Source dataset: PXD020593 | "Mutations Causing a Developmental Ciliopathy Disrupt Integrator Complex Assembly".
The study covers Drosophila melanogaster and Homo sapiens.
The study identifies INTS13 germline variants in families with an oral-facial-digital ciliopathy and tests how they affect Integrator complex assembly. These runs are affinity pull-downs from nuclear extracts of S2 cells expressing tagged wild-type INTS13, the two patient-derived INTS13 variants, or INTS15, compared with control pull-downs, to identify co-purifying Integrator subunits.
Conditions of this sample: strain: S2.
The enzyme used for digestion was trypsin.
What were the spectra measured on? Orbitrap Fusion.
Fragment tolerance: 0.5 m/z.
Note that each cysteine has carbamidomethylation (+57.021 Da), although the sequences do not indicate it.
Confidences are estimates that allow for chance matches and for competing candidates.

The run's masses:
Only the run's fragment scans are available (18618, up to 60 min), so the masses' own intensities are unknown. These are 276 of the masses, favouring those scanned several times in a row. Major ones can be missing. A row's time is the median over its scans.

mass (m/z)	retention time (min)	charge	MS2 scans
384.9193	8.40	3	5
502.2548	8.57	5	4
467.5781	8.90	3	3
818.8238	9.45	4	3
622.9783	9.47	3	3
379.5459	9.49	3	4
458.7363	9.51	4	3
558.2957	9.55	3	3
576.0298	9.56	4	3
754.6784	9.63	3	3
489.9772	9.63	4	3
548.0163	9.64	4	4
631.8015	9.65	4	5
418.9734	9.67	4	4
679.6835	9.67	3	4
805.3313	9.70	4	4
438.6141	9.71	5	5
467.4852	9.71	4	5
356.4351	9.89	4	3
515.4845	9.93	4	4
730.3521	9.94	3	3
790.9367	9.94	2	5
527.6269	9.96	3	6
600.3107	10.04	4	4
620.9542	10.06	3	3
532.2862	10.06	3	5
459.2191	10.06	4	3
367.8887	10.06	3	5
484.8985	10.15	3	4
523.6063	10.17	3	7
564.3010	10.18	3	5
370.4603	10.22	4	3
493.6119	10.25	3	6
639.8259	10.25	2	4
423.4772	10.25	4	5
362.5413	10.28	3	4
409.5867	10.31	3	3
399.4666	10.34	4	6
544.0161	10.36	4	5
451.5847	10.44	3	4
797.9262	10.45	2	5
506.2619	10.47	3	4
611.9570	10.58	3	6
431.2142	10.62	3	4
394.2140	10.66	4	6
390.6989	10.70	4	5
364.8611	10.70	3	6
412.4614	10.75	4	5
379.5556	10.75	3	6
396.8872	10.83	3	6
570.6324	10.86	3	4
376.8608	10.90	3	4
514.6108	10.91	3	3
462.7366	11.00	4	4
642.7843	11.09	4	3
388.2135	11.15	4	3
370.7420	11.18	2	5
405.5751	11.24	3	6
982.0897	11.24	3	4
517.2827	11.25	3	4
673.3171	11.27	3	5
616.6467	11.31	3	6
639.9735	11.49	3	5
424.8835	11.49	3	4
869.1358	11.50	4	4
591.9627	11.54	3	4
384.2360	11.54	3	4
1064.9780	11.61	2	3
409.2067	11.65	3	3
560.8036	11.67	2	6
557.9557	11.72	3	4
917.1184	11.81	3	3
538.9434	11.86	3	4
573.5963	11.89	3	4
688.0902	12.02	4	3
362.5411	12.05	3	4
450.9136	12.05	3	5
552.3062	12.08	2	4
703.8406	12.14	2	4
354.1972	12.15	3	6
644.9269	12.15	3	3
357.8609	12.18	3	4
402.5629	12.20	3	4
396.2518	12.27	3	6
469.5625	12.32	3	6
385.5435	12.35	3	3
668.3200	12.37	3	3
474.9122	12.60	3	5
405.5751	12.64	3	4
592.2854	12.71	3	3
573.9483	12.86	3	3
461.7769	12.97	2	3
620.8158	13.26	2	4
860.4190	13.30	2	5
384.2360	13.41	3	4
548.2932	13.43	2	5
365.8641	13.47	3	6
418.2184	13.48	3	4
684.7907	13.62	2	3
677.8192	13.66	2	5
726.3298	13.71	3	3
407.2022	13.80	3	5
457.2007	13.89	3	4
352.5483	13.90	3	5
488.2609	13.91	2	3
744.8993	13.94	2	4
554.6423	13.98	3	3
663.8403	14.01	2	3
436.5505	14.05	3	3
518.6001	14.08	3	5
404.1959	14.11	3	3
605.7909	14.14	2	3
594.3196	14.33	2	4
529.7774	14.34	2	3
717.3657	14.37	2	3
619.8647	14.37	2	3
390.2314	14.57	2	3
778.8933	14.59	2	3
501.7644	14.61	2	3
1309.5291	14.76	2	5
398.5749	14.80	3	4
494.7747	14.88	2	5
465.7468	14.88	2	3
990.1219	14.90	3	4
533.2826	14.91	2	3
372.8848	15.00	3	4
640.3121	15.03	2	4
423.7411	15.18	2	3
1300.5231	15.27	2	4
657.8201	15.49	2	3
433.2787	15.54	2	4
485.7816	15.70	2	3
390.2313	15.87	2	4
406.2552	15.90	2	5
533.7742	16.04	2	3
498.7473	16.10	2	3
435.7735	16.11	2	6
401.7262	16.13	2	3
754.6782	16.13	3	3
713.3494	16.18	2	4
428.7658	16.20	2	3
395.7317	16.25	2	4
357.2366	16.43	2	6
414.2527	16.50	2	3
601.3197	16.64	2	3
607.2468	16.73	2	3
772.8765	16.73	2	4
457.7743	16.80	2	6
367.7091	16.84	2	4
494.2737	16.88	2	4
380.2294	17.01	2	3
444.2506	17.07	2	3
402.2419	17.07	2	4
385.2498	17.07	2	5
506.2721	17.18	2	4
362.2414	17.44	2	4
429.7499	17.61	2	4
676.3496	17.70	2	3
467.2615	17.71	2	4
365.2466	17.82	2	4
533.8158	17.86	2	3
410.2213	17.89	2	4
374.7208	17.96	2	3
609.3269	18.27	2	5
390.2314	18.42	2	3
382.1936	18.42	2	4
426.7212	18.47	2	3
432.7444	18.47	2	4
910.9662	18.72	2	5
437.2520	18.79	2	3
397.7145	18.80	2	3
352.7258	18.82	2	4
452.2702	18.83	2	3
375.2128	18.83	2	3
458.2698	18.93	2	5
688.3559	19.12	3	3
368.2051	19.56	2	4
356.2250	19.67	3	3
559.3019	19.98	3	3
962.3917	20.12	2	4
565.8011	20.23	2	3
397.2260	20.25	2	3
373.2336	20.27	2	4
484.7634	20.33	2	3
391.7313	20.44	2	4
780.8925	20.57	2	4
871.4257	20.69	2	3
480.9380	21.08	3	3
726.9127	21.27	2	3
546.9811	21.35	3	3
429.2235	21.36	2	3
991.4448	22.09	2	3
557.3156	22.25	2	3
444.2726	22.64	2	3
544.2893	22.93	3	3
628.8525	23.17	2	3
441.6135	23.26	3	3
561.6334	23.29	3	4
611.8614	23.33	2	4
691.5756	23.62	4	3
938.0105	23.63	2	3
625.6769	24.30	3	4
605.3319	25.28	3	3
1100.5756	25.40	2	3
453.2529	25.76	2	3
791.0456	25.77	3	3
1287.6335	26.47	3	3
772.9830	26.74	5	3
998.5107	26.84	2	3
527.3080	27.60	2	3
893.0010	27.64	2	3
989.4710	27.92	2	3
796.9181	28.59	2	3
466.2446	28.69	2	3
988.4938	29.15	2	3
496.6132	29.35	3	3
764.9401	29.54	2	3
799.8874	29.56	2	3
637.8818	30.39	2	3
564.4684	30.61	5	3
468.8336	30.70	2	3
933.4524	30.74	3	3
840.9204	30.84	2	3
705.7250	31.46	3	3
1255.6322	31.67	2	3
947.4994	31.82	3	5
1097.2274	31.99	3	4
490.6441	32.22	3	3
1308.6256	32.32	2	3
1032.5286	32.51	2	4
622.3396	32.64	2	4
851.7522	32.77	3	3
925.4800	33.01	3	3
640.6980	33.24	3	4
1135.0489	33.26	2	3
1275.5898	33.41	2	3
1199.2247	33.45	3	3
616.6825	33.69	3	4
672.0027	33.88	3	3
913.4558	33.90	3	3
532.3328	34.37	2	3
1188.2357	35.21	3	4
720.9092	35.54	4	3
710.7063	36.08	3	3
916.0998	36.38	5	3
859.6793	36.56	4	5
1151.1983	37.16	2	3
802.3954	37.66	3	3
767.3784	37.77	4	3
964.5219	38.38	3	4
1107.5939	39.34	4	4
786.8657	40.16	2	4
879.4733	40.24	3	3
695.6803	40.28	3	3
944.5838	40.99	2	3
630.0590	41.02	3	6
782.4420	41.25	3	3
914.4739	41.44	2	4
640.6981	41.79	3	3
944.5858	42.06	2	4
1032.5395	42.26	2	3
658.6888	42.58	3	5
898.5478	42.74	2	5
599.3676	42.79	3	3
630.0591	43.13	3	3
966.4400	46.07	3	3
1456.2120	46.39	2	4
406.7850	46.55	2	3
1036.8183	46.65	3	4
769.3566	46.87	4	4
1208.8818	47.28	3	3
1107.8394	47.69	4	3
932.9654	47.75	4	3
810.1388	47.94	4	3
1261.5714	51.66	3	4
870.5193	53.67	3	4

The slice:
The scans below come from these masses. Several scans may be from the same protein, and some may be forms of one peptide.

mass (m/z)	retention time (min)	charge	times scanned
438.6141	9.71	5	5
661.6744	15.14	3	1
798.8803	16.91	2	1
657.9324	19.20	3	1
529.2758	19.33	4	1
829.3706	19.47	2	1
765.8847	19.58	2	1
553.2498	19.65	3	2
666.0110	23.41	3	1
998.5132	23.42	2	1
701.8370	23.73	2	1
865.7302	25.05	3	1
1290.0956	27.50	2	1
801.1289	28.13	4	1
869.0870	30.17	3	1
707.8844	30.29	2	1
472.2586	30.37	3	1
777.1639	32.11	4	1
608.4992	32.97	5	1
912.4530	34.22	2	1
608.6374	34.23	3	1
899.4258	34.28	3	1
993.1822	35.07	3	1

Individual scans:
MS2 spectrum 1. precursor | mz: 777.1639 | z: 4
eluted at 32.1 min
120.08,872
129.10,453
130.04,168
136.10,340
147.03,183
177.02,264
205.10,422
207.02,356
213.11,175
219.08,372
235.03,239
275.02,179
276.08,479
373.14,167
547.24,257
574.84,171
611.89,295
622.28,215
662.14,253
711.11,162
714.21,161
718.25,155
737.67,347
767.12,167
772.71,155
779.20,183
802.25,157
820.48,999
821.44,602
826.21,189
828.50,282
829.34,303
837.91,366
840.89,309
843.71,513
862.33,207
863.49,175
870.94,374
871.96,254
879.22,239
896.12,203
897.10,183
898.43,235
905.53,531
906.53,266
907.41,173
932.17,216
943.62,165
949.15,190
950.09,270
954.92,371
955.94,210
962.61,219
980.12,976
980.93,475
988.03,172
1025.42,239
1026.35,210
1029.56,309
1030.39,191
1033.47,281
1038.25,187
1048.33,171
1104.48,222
Fragment ions: imm(F) = 120.08, y1-H2O = 129.10, imm(Y) = 136.10, y1 = 147.03, a2 = 207.02, b2 = 235.03, y2 = 275.02, y15++ = 820.48, y16++ = 870.94, y18++ = 980.12, y19++ = 1029.56, y9 = 1033.47, b10 = 1048.33, y10 = 1104.48
Possible sequences:
1. AYIDNPGAM(+15.99)VVFATPGMLHAGLSLQIFKK [near certain]
Protein: Integrator complex subunit 11 (IntS11, Q9VAH9)

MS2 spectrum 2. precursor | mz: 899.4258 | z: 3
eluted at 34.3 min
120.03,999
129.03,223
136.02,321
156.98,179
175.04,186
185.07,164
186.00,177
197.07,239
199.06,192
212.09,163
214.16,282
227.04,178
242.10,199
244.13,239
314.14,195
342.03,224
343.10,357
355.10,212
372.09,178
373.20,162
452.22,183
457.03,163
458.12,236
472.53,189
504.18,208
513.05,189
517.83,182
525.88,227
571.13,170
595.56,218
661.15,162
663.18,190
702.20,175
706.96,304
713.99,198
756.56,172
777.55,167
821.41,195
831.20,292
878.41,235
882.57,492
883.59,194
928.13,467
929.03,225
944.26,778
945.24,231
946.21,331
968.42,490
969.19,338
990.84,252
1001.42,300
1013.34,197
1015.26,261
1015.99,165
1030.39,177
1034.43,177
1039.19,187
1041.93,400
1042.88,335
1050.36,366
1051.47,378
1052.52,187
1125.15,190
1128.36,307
Fragment ions: imm(F) = 120.03, y1-H2O = 129.03, imm(Y) = 136.02, a2 = 214.16, b2 = 242.10, b3 = 355.10, y5 = 661.15, y12++ = 777.55, y7 = 944.26, y7 13C = 945.24, y8 = 1015.26, b9 = 1030.39
Possible sequences:
1. QLIADNEFVLVEFYAPWCGHCK [very likely]
Protein: Protein disulfide-isomerase (Pdi, P54399)

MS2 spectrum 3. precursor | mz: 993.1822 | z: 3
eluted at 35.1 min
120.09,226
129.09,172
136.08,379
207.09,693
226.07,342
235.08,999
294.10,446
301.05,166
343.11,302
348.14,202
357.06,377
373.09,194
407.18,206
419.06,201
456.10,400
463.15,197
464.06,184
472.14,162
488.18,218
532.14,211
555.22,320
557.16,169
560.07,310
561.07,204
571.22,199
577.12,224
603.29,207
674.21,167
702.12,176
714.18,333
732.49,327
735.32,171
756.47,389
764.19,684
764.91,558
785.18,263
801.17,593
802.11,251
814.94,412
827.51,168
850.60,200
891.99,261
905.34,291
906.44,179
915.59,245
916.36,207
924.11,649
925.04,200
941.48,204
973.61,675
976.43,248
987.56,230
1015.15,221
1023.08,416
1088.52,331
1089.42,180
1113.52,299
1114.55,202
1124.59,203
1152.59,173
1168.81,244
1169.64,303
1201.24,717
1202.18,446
Fragment ions: imm(F) = 120.09, y1-H2O = 129.09, imm(Y) = 136.08, a2 = 207.09, b2 = 235.08, y2 = 294.10, b3 = 348.14, y3 = 407.18, b4 = 463.15, b5 = 577.12, b6 = 674.21, y6 = 735.32, y14++ = 764.19, y23+++ = 801.17, y15++ = 814.94, y16++ = 850.60, y8 or a9 = 905.34, y17++ = 924.11, y18++ = 973.61, y9 = 976.43, y19++ = 1023.08, y20++ = 1088.52, y10 or b11-H2O = 1113.52, y21++ = 1124.59, y22++ = 1152.59, y23++ = 1201.24
Possible sequences:
1. AYIDNPGAMVVFATPGM(+15.99)LHAGLSLQIFK [near certain]
Protein: Integrator complex subunit 11 (IntS11, Q9VAH9)

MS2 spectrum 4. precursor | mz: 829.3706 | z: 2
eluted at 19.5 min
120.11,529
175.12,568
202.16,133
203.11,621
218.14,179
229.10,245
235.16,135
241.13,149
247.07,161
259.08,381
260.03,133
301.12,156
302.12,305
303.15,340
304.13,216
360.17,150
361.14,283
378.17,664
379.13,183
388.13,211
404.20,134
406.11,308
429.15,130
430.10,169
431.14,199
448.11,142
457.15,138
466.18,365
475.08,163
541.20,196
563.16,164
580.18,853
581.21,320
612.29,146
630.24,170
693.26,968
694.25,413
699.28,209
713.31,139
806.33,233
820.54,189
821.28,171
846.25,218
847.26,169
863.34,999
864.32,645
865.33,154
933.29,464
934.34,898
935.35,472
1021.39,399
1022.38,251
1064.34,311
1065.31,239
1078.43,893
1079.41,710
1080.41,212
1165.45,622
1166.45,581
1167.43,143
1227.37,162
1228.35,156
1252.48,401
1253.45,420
Fragment ions: imm(F) = 120.11, a2 = 175.12, b2 = 203.11, y2 = 218.14, b3 = 302.12, y4 = 404.20, b4 = 431.14, y5 = 541.20, y6 = 612.29, y7 = 699.28, p-H2O++ = 820.54, y8 = 846.25, y9 = 933.29, y10 = 1064.34, y10 13C = 1065.31, y11 = 1227.37, y11 13C = 1228.35
Possible sequences:
1. MAVEYMSFSAHADAK [near certain]
Protein: Integrator complex subunit 11 (IntS11, Q9VAH9)

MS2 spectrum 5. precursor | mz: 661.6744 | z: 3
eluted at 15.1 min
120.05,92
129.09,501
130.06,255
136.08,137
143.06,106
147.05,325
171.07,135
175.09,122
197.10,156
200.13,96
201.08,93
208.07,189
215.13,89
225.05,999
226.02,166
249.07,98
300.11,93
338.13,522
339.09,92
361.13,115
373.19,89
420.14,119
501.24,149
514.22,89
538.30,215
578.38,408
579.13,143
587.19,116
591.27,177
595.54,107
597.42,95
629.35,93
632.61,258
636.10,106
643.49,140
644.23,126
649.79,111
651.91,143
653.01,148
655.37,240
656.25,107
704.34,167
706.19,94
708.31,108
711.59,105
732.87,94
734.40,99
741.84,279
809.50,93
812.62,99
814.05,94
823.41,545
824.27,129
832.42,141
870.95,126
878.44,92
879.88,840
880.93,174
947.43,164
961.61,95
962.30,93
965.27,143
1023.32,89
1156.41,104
Fragment ions: y1-H2O = 129.09, imm(Y) = 136.08, y1 = 147.05, a2 = 197.10, b2 = 225.05, b3 = 338.13, y3 = 361.13, b4 = 501.24, y9++ = 538.30, y5 = 591.27, y6 = 704.34, y12++ = 741.84, y13++ = 823.41, y7 = 832.42, y14++ = 879.88, y8 = 947.43
Possible sequences:
1. SHLYYEDKDKITETLK [near certain]
Protein: Set1/Ash2 histone methyltransferase complex subunit ASH2 (ash2, Q94545)

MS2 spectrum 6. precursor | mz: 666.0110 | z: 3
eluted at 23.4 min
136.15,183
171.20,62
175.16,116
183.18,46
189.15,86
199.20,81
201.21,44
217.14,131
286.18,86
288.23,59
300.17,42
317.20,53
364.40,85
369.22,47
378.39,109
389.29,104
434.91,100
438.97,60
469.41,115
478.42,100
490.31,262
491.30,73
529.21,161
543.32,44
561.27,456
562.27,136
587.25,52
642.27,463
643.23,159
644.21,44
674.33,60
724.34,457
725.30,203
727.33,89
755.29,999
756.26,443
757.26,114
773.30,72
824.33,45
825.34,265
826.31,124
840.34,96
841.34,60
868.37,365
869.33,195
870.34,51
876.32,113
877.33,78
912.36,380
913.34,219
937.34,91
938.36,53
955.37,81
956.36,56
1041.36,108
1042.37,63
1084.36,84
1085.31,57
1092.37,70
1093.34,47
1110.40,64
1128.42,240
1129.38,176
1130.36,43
Fragment ions: imm(Y) = 136.15, y1 = 175.16, y2 = 288.23, b2 = 317.20, b6++ = 378.39, y3 = 389.29, b7++ = 434.91, b8-H2O++ = 469.41, b8++ = 478.42, y4 = 490.31, y4 13C = 491.30, b4 = 529.21, y5 = 561.27, y5 13C = 562.27, b5 = 642.27, b5 13C = 643.23, y6 = 724.34, y6 13C = 725.30, a6 = 727.33, b6 = 755.29, b6 13C = 756.26, y7 = 825.34, y7 13C = 826.31, y15++ = 840.34, b7 = 868.37, b7 13C = 869.33, y8 = 912.36, y8 13C = 913.34, b8 = 955.37, b8 13C = 956.36, y9 = 1041.36, y9 13C = 1042.37, b9 = 1084.36, b9 13C = 1085.31, y10 = 1128.42, y10 13C = 1129.38
Possible sequences:
1. CRPDLLISESTYATTIR [near certain]
Protein: Integrator complex subunit 11 (IntS11, Q9VAH9)

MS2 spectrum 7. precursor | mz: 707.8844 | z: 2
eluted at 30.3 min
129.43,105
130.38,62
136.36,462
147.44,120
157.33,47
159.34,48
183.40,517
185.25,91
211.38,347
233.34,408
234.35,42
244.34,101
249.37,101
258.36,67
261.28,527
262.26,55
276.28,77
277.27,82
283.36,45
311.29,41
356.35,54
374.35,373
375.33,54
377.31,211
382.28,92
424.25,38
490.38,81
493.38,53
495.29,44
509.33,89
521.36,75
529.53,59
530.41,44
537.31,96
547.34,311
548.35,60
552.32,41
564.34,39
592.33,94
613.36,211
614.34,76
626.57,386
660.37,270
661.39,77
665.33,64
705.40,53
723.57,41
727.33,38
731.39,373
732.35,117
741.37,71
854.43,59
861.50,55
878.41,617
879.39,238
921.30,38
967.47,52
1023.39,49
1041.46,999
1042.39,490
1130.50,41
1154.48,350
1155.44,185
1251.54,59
Fragment ions: y1 = 147.44, a2 = 233.34, b2 = 261.28, y2 = 276.28, b3-H2O = 356.35, b3 = 374.35, b3 13C = 375.33, y3 = 377.31, y4 = 490.38, a4 = 509.33, y9++ = 521.36, b4 = 537.31, y5 = 547.34, y5 13C = 548.35, y11++ = 626.57, y6 = 660.37, y6 13C = 661.39, a6 = 727.33, y7 = 731.39, y7 13C = 732.35, y8-NH3 = 861.50, y8 = 878.41, y8 13C = 879.39, y9 = 1041.46, y9 13C = 1042.39, y10 = 1154.48, y10 13C = 1155.44
Possible sequences:
1. YPIYFALGLTEK [near certain]
Protein: Integrator complex subunit 11 (IntS11, Q9VAH9)

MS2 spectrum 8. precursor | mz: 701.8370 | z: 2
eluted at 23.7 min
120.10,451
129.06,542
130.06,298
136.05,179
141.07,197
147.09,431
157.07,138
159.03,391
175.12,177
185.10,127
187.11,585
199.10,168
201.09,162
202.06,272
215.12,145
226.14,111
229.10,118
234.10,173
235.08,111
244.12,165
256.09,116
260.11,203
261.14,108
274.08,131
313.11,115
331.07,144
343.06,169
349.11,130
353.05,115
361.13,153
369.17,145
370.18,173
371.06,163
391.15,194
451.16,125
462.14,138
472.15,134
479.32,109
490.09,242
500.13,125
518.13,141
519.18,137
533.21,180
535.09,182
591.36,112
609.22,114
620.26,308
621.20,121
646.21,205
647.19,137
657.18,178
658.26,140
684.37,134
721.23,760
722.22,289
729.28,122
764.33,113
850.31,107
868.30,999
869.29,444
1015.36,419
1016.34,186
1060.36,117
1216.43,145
Fragment ions: imm(F) = 120.10, y1-H2O = 129.06, y1 = 147.09, a2 = 159.03, b2 = 187.11, b3-H2O = 256.09, y2 = 260.11, b3 = 274.08, y6++ = 361.13, b4-H2O = 370.18, y3 = 391.15, b5-NH3 = 518.13, b5 = 535.09, y5 = 620.26, y5 13C = 621.20, y6 = 721.23, y6 13C = 722.22, y7 = 868.30, y7 13C = 869.29, y8 = 1015.36, y8 13C = 1016.34, y10 = 1216.43
Possible sequences:
1. GESNFFTTQMIK [near certain]
Protein: Integrator complex subunit 11 (IntS11, Q9VAH9)

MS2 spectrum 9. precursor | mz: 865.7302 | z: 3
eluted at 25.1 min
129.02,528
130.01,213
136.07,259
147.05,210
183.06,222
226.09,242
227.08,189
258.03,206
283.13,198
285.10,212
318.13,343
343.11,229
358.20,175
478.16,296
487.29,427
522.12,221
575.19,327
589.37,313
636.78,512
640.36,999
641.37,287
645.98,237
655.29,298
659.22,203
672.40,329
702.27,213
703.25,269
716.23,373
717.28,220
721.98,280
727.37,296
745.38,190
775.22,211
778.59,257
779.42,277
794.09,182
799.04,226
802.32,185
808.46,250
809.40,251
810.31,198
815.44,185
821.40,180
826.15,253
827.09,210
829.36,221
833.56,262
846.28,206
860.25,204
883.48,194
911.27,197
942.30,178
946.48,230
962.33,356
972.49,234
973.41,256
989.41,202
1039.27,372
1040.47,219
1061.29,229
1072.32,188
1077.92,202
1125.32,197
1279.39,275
Fragment ions: y1-H2O = 129.02, imm(Y) = 136.07, y1 = 147.05, b2 = 258.03, y3 = 318.13, b8++ = 487.29, y6 = 575.19, y12++ = 640.36, b11++ = 659.22, y7 = 703.25, y8 = 802.32, b7 = 826.15, y17++ = 942.30, y9 = 962.33, b8 = 973.41, b18++ = 1039.27, b9 = 1072.32, y10 = 1125.32, y12 = 1279.39
Possible sequences:
1. WAPNENNM(+15.99)VIMPGYCVQGTVGNK [very likely]
Protein: Integrator complex subunit 11 (IntS11, Q9VAH9)

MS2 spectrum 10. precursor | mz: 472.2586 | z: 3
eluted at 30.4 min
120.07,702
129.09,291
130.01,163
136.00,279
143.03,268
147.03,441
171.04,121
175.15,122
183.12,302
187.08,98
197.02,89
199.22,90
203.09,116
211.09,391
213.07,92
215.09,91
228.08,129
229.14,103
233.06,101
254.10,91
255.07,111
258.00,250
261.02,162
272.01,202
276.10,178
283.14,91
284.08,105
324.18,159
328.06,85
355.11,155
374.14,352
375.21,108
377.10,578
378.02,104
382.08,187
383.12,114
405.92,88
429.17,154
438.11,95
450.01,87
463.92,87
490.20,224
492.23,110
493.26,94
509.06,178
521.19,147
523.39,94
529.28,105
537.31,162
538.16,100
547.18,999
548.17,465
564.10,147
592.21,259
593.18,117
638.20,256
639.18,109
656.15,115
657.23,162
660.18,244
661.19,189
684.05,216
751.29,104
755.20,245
The same neutral mass as scan 7, at another charge and at about the same time. Shared peaks include scan 7's b2, b3, y1, y2, y3, y4, y5 and y9++.
Fragment ions: imm(F) = 120.07, imm(Y) = 136.00, y1 = 147.03, a2 = 233.06, b2 = 261.02, y2 = 276.10, b3 = 374.14, b3 13C = 375.21, y3 = 377.10, y3 13C = 378.02, y4 = 490.20, y9++ = 521.19, y5 = 547.18, y5 13C = 548.17, b6 = 755.20
Possible sequences:
1. YPIYFALGLTEK [near certain]
Protein: Integrator complex subunit 11 (IntS11, Q9VAH9)

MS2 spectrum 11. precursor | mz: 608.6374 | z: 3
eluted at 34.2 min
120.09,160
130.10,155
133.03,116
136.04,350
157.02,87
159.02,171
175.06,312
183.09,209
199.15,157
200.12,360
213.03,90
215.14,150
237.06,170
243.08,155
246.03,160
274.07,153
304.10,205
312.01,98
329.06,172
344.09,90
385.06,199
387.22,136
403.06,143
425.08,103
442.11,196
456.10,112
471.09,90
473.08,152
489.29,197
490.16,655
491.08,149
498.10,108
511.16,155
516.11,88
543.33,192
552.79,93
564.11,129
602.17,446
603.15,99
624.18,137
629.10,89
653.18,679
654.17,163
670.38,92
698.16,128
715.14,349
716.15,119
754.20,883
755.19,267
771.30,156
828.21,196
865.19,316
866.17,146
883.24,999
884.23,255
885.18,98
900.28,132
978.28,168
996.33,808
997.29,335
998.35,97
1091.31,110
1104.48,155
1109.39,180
Fragment ions: imm(Y) = 136.04, y1-H2O = 157.02, imm(W) = 159.02, y1 = 175.06, b2 = 200.12, y2 = 304.10, b3-NH3 = 312.01, b3 = 329.06, b4-NH3 = 425.08, b4 = 442.11, b8++ = 471.09, y3-NH3 = 473.08, y3 = 490.16, y3 13C = 491.08, b5 = 602.17, b5 13C = 603.15, y4 = 653.18, y4 13C = 654.17, b6-NH3 = 698.16, b6 = 715.14, b6 13C = 716.15, y5 = 754.20, y5 13C = 755.19, y6 = 883.24, y6 13C = 884.23, y7 = 996.33, y7 13C = 997.29, y8 = 1109.39
Possible sequences:
1. AQELCILLETYWER [near certain]
Protein: Integrator complex subunit 11 (IntS11, Q9VAH9)

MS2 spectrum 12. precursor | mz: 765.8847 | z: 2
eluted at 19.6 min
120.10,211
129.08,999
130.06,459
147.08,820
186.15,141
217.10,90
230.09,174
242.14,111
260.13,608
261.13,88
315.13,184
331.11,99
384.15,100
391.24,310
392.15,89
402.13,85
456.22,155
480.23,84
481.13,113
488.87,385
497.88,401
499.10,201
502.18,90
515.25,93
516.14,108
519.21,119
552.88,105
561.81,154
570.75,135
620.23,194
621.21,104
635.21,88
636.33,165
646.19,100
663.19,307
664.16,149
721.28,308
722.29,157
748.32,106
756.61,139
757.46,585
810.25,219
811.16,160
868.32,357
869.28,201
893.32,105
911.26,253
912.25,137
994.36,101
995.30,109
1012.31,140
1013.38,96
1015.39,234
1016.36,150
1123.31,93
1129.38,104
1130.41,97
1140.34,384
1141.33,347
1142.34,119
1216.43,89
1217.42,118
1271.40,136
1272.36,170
Compared with scan 8, the neutral mass is about 128.10 Da heavier. The peaks in common include that scan's y1, y2, y3, y5, y6, y7, y8 and y10. Moved by the same mass: scan 8's b2 to 315.13 (b3 here), b3 to 402.13 (b4 here), b5 to 663.19 (b6 here).
Fragment ions: imm(F) = 120.10, y1-H2O = 129.08, y1 = 147.08, b2 = 186.15, y2-H2O = 242.14, y2 = 260.13, b3 = 315.13, b4-H2O = 384.15, y3 = 391.24, y3 13C = 392.15, b4 = 402.13, b8++ = 456.22, y4-NH3 = 502.18, b5 = 516.14, y4 = 519.21, y5 = 620.23, y5 13C = 621.21, a6 = 635.21, b11++ = 636.33, b6-NH3 = 646.19, b6 = 663.19, b6 13C = 664.16, y6 = 721.28, y6 13C = 722.29, b7 = 810.25, y7 = 868.32, y7 13C = 869.28, b8-H2O = 893.32, b8 = 911.26, b8 13C = 912.25, b9-H2O = 994.36, b9-NH3 = 995.30, b9 = 1012.31, b9 13C = 1013.38, y8 = 1015.39, y8 13C = 1016.36, b10-NH3 = 1123.31, y9 = 1129.38, b10 = 1140.34, b10 13C = 1141.33, y10 = 1216.43, b11 = 1271.40
Possible sequences:
1. KGESNFFTTQMIK [near certain]
Protein: Integrator complex subunit 11 (IntS11, Q9VAH9)

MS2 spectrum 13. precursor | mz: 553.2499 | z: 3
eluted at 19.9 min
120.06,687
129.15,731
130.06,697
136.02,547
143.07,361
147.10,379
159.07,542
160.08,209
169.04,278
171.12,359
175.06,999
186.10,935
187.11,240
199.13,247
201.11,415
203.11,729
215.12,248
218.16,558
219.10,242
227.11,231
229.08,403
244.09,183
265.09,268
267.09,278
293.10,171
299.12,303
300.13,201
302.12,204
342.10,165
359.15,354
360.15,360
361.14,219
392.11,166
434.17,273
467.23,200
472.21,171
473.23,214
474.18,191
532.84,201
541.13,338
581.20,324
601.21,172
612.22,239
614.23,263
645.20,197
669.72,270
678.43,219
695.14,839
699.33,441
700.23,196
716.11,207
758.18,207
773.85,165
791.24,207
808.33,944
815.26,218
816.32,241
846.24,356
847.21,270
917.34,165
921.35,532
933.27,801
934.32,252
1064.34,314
The same neutral mass as scan 4, at another charge and at about the same time. Shared peaks include that scan's b3, y2, y5, y6, y7, y8, y9 and y10.
Fragment ions: imm(F) = 120.06, imm(Y) = 136.02, y1 = 147.10, a2 = 175.06, b2 = 203.11, y2 = 218.16, b3 = 302.12, y9++ = 467.23, y10++ = 532.84, y5 = 541.13, y6 = 612.22, y11++ = 614.23, y7 = 699.33, y7 13C = 700.23, y8 = 846.24, y9 = 933.27, y9 13C = 934.32, y10 = 1064.34
Possible sequences:
1. MAVEYMSFSAHADAK [near certain]
Protein: Integrator complex subunit 11 (IntS11, Q9VAH9)

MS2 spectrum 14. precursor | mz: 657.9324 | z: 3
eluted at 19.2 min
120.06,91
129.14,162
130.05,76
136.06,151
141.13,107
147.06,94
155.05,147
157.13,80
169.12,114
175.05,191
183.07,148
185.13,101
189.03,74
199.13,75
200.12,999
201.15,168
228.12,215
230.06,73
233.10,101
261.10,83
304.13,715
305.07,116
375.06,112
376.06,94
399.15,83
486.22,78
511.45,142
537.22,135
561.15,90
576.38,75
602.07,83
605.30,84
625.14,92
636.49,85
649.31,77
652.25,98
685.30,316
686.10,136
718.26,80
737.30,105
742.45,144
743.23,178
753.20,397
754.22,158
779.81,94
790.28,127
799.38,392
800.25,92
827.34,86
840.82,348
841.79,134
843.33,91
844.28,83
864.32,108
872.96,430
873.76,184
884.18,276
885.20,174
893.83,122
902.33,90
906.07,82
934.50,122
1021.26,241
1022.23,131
Fragment ions: imm(Y) = 136.06, y1 = 175.05, a2 = 200.12, b2 = 228.12, y2 = 304.13, b3 = 375.06, y8++ = 511.45, y10++ = 605.30, y11++ = 685.30, y12++ = 743.23, y6 = 753.20, y6 13C = 754.22, y13++ = 799.38, y14++ = 872.96, y7 = 884.18, y7 13C = 885.20, y8 = 1021.26, y8 13C = 1022.23
Possible sequences:
1. NIM(+15.99)LDCGMHMGYNDER [near certain]
Protein: Integrator complex subunit 11 (IntS11, Q9VAH9)

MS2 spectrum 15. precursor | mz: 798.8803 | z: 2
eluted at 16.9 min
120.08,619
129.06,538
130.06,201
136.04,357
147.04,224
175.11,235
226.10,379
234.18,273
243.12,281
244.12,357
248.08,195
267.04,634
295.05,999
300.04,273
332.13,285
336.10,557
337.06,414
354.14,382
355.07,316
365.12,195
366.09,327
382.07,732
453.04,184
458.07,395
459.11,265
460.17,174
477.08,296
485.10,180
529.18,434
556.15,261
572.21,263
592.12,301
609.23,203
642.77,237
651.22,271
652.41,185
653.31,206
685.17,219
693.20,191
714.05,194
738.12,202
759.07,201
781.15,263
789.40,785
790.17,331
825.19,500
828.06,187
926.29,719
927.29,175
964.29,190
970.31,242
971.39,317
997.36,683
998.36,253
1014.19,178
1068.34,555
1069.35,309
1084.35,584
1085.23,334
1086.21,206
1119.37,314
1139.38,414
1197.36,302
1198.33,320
Fragment ions: y1-H2O = 129.06, imm(Y) = 136.04, y1 = 147.04, y2 = 248.08, a2 = 267.04, b2 = 295.05, b3 = 458.07, y4 = 477.08, b4 = 529.18, a5 = 572.21, y13-H2O++ = 642.77, y6 = 651.22, b6-H2O = 653.31, y7 = 738.12, p-H2O++ = 789.40, y8 = 825.19, y9 = 926.29, y9 13C = 927.29, y10 = 997.36, y10 13C = 998.36, y11 = 1068.34, y11 13C = 1069.35, y12 = 1139.38
Possible sequences:
1. FFYAAATSSSSTQTK [near certain]
Protein: LD28763p (Pvf1, Q9VWP6)

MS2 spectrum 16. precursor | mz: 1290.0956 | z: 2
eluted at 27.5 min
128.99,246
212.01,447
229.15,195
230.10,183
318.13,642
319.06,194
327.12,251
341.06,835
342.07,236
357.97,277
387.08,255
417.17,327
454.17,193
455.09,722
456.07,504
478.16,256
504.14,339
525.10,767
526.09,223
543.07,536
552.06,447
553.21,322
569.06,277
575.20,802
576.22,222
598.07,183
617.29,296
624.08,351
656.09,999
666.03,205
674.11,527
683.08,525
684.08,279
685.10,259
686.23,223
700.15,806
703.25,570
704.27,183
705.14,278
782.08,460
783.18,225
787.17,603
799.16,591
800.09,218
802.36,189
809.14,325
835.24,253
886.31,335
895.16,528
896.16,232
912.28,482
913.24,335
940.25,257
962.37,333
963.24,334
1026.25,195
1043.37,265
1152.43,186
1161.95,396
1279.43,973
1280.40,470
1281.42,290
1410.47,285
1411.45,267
Against scan 9, the neutral mass is about 15.99 Da lighter. Shared peaks include that scan's y3, y6, y7, y8, y9 and y12.
Fragment ions: y1-H2O = 128.99, y3 = 318.13, a3 = 327.12, y4 = 417.17, y6 = 575.20, y6 13C = 576.22, b5 = 598.07, y7 = 703.25, y7 13C = 704.27, y8 = 802.36, b7-NH3 = 809.14, b8-NH3 = 940.25, y9 = 962.37, b10-NH3 = 1152.43, y21++ = 1161.95, y12 = 1279.43, y12 13C = 1280.40, y13 = 1410.47, y13 13C = 1411.45
Possible sequences:
1. WAPNENNMVIMPGYCVQGTVGNK [very likely]
Protein: Integrator complex subunit 11 (IntS11, Q9VAH9)

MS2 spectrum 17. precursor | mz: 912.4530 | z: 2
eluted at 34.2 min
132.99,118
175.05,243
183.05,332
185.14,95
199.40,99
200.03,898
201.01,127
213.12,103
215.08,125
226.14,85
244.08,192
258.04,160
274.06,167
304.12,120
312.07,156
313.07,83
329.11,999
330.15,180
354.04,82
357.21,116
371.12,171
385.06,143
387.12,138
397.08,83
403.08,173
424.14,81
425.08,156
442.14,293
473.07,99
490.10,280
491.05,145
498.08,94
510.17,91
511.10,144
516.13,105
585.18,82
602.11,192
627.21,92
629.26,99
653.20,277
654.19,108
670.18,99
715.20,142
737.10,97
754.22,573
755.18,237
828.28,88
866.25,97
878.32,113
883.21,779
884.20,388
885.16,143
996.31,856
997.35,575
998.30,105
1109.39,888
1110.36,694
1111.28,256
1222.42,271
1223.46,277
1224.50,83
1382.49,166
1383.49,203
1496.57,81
Same neutral mass as scan 11, at another charge and at about the same time. The peaks in common include that scan's y1, y2, y3, y4, y5, y6, y7 and y8.
Fragment ions: y1 = 175.05, b2-NH3 = 183.05, b2 = 200.03, y2 = 304.12, b3-NH3 = 312.07, b3 = 329.11, b4-H2O = 424.14, b4-NH3 = 425.08, b4 = 442.14, y3-NH3 = 473.07, y3 = 490.10, b5-NH3 = 585.18, b5 = 602.11, y4 = 653.20, y4 13C = 654.19, b6 = 715.20, y5 = 754.22, y5 13C = 755.18, b7 = 828.28, y6-NH3 = 866.25, y6 = 883.21, y6 13C = 884.20, y7 = 996.31, y7 13C = 997.35, y8 = 1109.39, y8 13C = 1110.36, y9 = 1222.42, y10 = 1382.49
Possible sequences:
1. AQELCILLETYWER [near certain]
Protein: Integrator complex subunit 11 (IntS11, Q9VAH9)

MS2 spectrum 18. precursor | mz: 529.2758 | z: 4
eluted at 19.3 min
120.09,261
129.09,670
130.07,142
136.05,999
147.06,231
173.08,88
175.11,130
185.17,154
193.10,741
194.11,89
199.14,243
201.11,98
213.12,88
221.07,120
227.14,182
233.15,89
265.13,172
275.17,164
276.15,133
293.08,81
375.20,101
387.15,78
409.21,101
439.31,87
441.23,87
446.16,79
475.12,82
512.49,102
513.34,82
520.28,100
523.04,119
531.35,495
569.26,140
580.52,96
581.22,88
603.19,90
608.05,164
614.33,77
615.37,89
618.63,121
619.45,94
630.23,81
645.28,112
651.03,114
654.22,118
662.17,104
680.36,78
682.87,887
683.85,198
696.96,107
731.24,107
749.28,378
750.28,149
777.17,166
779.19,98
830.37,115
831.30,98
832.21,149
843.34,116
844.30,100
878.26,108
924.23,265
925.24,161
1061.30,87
Fragment ions: imm(F) = 120.09, y1-H2O = 129.09, imm(Y) = 136.05, y1 = 147.06, a2 = 265.13, y2 = 275.17, b2 = 293.08, y6++ = 375.20, y11+++ = 446.16, b4-NH3 = 475.12, y9++ = 569.26, b16+++ = 614.33, b12++ = 682.87, y12++ = 696.96, y6 = 749.28, y6 13C = 750.28, b7 = 779.19, b8 = 878.26
Possible sequences:
1. YEAKDN(+0.98)GVVLFKPFDDKK [very likely]
Protein: Protein disulfide-isomerase (Pdi, P54399)

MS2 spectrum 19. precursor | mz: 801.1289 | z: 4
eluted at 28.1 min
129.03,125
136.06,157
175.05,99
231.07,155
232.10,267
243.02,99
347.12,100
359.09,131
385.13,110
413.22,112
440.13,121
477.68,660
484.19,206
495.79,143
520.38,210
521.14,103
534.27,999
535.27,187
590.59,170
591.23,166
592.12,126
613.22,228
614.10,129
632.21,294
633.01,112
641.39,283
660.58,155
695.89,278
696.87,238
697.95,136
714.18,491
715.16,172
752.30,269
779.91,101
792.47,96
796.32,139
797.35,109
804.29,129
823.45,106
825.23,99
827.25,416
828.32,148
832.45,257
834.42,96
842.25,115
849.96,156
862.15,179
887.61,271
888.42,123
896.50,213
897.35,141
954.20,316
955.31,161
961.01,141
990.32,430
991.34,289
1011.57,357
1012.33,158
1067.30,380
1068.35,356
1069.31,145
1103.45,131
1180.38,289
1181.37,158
Fragment ions: imm(Y) = 136.06, y1 = 175.05, y2 = 232.10, y3 = 347.12, b7++ = 413.22, b8++ = 477.68, y4 = 484.19, b9++ = 534.27, b10++ = 590.59, y5 = 613.22, b11++ = 641.39, y6 = 714.18, y6 13C = 715.16, y13++ = 752.30, b20+++ = 792.47, b7 = 825.23, y7 = 827.25, y7 13C = 828.32, y14++ = 832.45, b14++ = 849.96, y15++ = 896.50, b8 = 954.20, b8 13C = 955.31, y16++ = 961.01, y8 = 990.32, y8 13C = 991.34, y17++ = 1011.57, b9 = 1067.30, y9 = 1103.45, b10 = 1180.38, b10 13C = 1181.37
Possible sequences:
1. GMHDRVEELITEQCLADTLYLTEHDGR [near certain]
Protein: Set1/Ash2 histone methyltransferase complex subunit ASH2 (ash2, Q94545)

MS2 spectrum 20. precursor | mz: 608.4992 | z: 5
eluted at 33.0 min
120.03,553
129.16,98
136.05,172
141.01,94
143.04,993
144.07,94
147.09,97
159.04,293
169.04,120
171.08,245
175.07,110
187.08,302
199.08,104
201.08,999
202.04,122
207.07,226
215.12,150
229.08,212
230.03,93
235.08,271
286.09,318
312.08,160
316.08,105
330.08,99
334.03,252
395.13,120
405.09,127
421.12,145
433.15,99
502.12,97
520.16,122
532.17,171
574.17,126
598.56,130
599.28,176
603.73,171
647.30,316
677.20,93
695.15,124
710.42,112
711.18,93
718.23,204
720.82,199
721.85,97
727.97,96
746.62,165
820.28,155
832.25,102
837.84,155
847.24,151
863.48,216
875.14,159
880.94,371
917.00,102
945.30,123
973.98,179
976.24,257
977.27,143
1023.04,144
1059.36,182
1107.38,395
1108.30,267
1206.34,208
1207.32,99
Fragment ions: imm(F) = 120.03, imm(Y) = 136.05, a2 = 143.04, b2 = 171.08, y1 = 175.07, b3 = 286.09, y2 = 312.08, y4 = 574.17, b11++ = 603.73, y10++ = 647.30, y11++ = 720.82, y6 = 832.25, y20+++ = 837.84, y21+++ = 880.94, y14++ = 917.00, y7 = 945.30, y16++ = 1023.04, y8 = 1059.36
Possible sequences:
1. GLDIEDITHVINYDFPHNIEEYVHR [near certain]
Protein: RNA helicase (Dmel\CG7878, Q7K4L8)

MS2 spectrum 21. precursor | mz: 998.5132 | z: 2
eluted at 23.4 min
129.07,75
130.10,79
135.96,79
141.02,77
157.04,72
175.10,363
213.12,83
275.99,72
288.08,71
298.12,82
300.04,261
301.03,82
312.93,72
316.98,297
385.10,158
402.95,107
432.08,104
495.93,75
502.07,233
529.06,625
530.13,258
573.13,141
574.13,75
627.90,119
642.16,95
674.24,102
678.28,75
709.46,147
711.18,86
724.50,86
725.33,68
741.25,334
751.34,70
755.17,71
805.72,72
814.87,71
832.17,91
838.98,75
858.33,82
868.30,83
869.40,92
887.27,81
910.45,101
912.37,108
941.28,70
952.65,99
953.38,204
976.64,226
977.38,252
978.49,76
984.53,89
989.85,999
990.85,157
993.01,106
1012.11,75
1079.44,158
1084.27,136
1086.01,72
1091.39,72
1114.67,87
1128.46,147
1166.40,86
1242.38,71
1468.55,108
The same neutral mass as scan 6, in a different charge state and at about the same time. Recurring here: scan 6's b4, b5, b6, b7, y1, y2, y8 and y10.
Fragment ions: imm(Y) = 135.96, y1-H2O = 157.04, y1 = 175.10, y2 = 288.08, b2-NH3 = 300.04, b2 = 316.98, b4 = 529.06, b4 13C = 530.13, b5 = 642.16, y12++ = 678.28, b6 = 755.17, b7 = 868.30, y8 = 912.37, p-H2O++ = 989.85, y10 = 1128.46
Possible sequences:
1. CRPDLLISESTYATTIR [near certain]
Protein: Integrator complex subunit 11 (IntS11, Q9VAH9)

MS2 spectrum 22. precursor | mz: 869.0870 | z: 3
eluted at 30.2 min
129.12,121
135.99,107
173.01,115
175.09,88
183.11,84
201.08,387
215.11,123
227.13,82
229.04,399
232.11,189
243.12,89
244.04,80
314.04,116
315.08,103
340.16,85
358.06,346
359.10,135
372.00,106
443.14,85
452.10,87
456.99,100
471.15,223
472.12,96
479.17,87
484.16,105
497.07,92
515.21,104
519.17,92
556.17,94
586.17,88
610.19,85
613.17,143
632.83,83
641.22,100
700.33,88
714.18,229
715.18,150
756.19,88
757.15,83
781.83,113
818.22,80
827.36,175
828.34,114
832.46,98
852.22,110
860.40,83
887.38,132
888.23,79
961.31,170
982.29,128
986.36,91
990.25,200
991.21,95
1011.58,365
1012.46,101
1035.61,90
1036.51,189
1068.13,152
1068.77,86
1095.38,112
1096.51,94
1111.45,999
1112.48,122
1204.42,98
Against scan 19, the neutral mass is about 596.25 Da lighter. The peaks in common include that scan's y2, y4, y5, y6, y7, y8, y14++ and y17++. Moved by the same mass: that scan's b7 to 229.04 (b2 here), b8 to 358.06 (b3 here), b9 to 471.15 (b4 here).
Fragment ions: imm(Y) = 135.99, y1 = 175.09, a2 = 201.08, b2 = 229.04, y2 = 232.11, b3-H2O = 340.16, b3 = 358.06, a4 = 443.14, b4 = 471.15, b4 13C = 472.12, y4 = 484.16, y5 = 613.17, y16+++ = 641.22, y6 = 714.18, y7 = 827.36, y7 13C = 828.34, y14++ = 832.46, y8 = 990.25, y8 13C = 991.21, y17++ = 1011.58, y18++ = 1068.13, y10 = 1204.42
Possible sequences:
1. VEELITEQCLADTLYLTEHDGR [near certain]
Protein: Set1/Ash2 histone methyltransferase complex subunit ASH2 (ash2, Q94545)

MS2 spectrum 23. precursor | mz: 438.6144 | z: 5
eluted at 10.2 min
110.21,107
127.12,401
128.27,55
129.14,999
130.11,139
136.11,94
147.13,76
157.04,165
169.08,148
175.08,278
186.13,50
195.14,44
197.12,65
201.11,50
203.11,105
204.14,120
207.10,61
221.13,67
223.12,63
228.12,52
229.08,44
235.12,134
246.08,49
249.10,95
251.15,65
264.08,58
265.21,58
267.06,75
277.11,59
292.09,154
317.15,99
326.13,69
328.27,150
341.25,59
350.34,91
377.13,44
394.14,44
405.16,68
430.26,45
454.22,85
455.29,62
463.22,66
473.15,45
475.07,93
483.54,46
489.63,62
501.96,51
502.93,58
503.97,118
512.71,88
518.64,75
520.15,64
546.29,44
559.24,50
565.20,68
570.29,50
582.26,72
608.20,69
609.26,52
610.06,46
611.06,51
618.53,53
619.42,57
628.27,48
Fragment ions: none
Possible sequences: not identified

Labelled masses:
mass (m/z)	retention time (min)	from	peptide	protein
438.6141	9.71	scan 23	unassigned	-
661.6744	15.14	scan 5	SHLYYEDKDKITETLK	ash2
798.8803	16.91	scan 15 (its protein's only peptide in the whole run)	FFYAAATSSSSTQTK	Pvf1 (rests on one peptide)
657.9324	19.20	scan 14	NIM(+15.99)LDCGMHMGYNDER	IntS11
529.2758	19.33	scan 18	YEAKDN(+0.98)GVVLFKPFDDKK	Pdi
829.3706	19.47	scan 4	MAVEYMSFSAHADAK	IntS11
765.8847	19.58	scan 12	KGESNFFTTQMIK	IntS11
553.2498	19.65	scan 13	MAVEYMSFSAHADAK	IntS11
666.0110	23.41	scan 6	CRPDLLISESTYATTIR	IntS11
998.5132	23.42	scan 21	CRPDLLISESTYATTIR	IntS11
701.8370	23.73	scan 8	GESNFFTTQMIK	IntS11
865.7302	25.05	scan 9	WAPNENNM(+15.99)VIMPGYCVQGTVGNK	IntS11
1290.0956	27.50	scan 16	WAPNENNMVIMPGYCVQGTVGNK	IntS11
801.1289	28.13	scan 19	GMHDRVEELITEQCLADTLYLTEHDGR	ash2
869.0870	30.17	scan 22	VEELITEQCLADTLYLTEHDGR	ash2
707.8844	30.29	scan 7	YPIYFALGLTEK	IntS11
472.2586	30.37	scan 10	YPIYFALGLTEK	IntS11
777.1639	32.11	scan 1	AYIDNPGAM(+15.99)VVFATPGMLHAGLSLQIFKK	IntS11
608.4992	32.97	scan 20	GLDIEDITHVINYDFPHNIEEYVHR	RNA helicase (Q7K4L8)
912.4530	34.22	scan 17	AQELCILLETYWER	IntS11
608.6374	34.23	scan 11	AQELCILLETYWER	IntS11
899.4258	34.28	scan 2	QLIADNEFVLVEFYAPWCGHCK	Pdi
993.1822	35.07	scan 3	AYIDNPGAMVVFATPGM(+15.99)LHAGLSLQIFK	IntS11

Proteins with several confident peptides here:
- Scans 1, 3, 4, 6, 7, 8, 9, 10, 11, 12, 13, 14, 16, 17 and 21: 10 peptides of Integrator complex subunit 11 (IntS11, Q9VAH9). These scans cover residues 28-43, 115-127, 195-211, 245-258, 263-274, 311-362 and 382-396 of its 597 residues.
- Scans 2 and 18: 2 peptides of Protein disulfide-isomerase (Pdi, P54399). These scans cover residues 39-60 and 196-213 of its 496 residues.
- Scans 5, 19 and 22: 3 peptides of Set1/Ash2 histone methyltransferase complex subunit ASH2 (ash2, Q94545). These scans cover residues 443-458 and 522-548 of its 556 residues.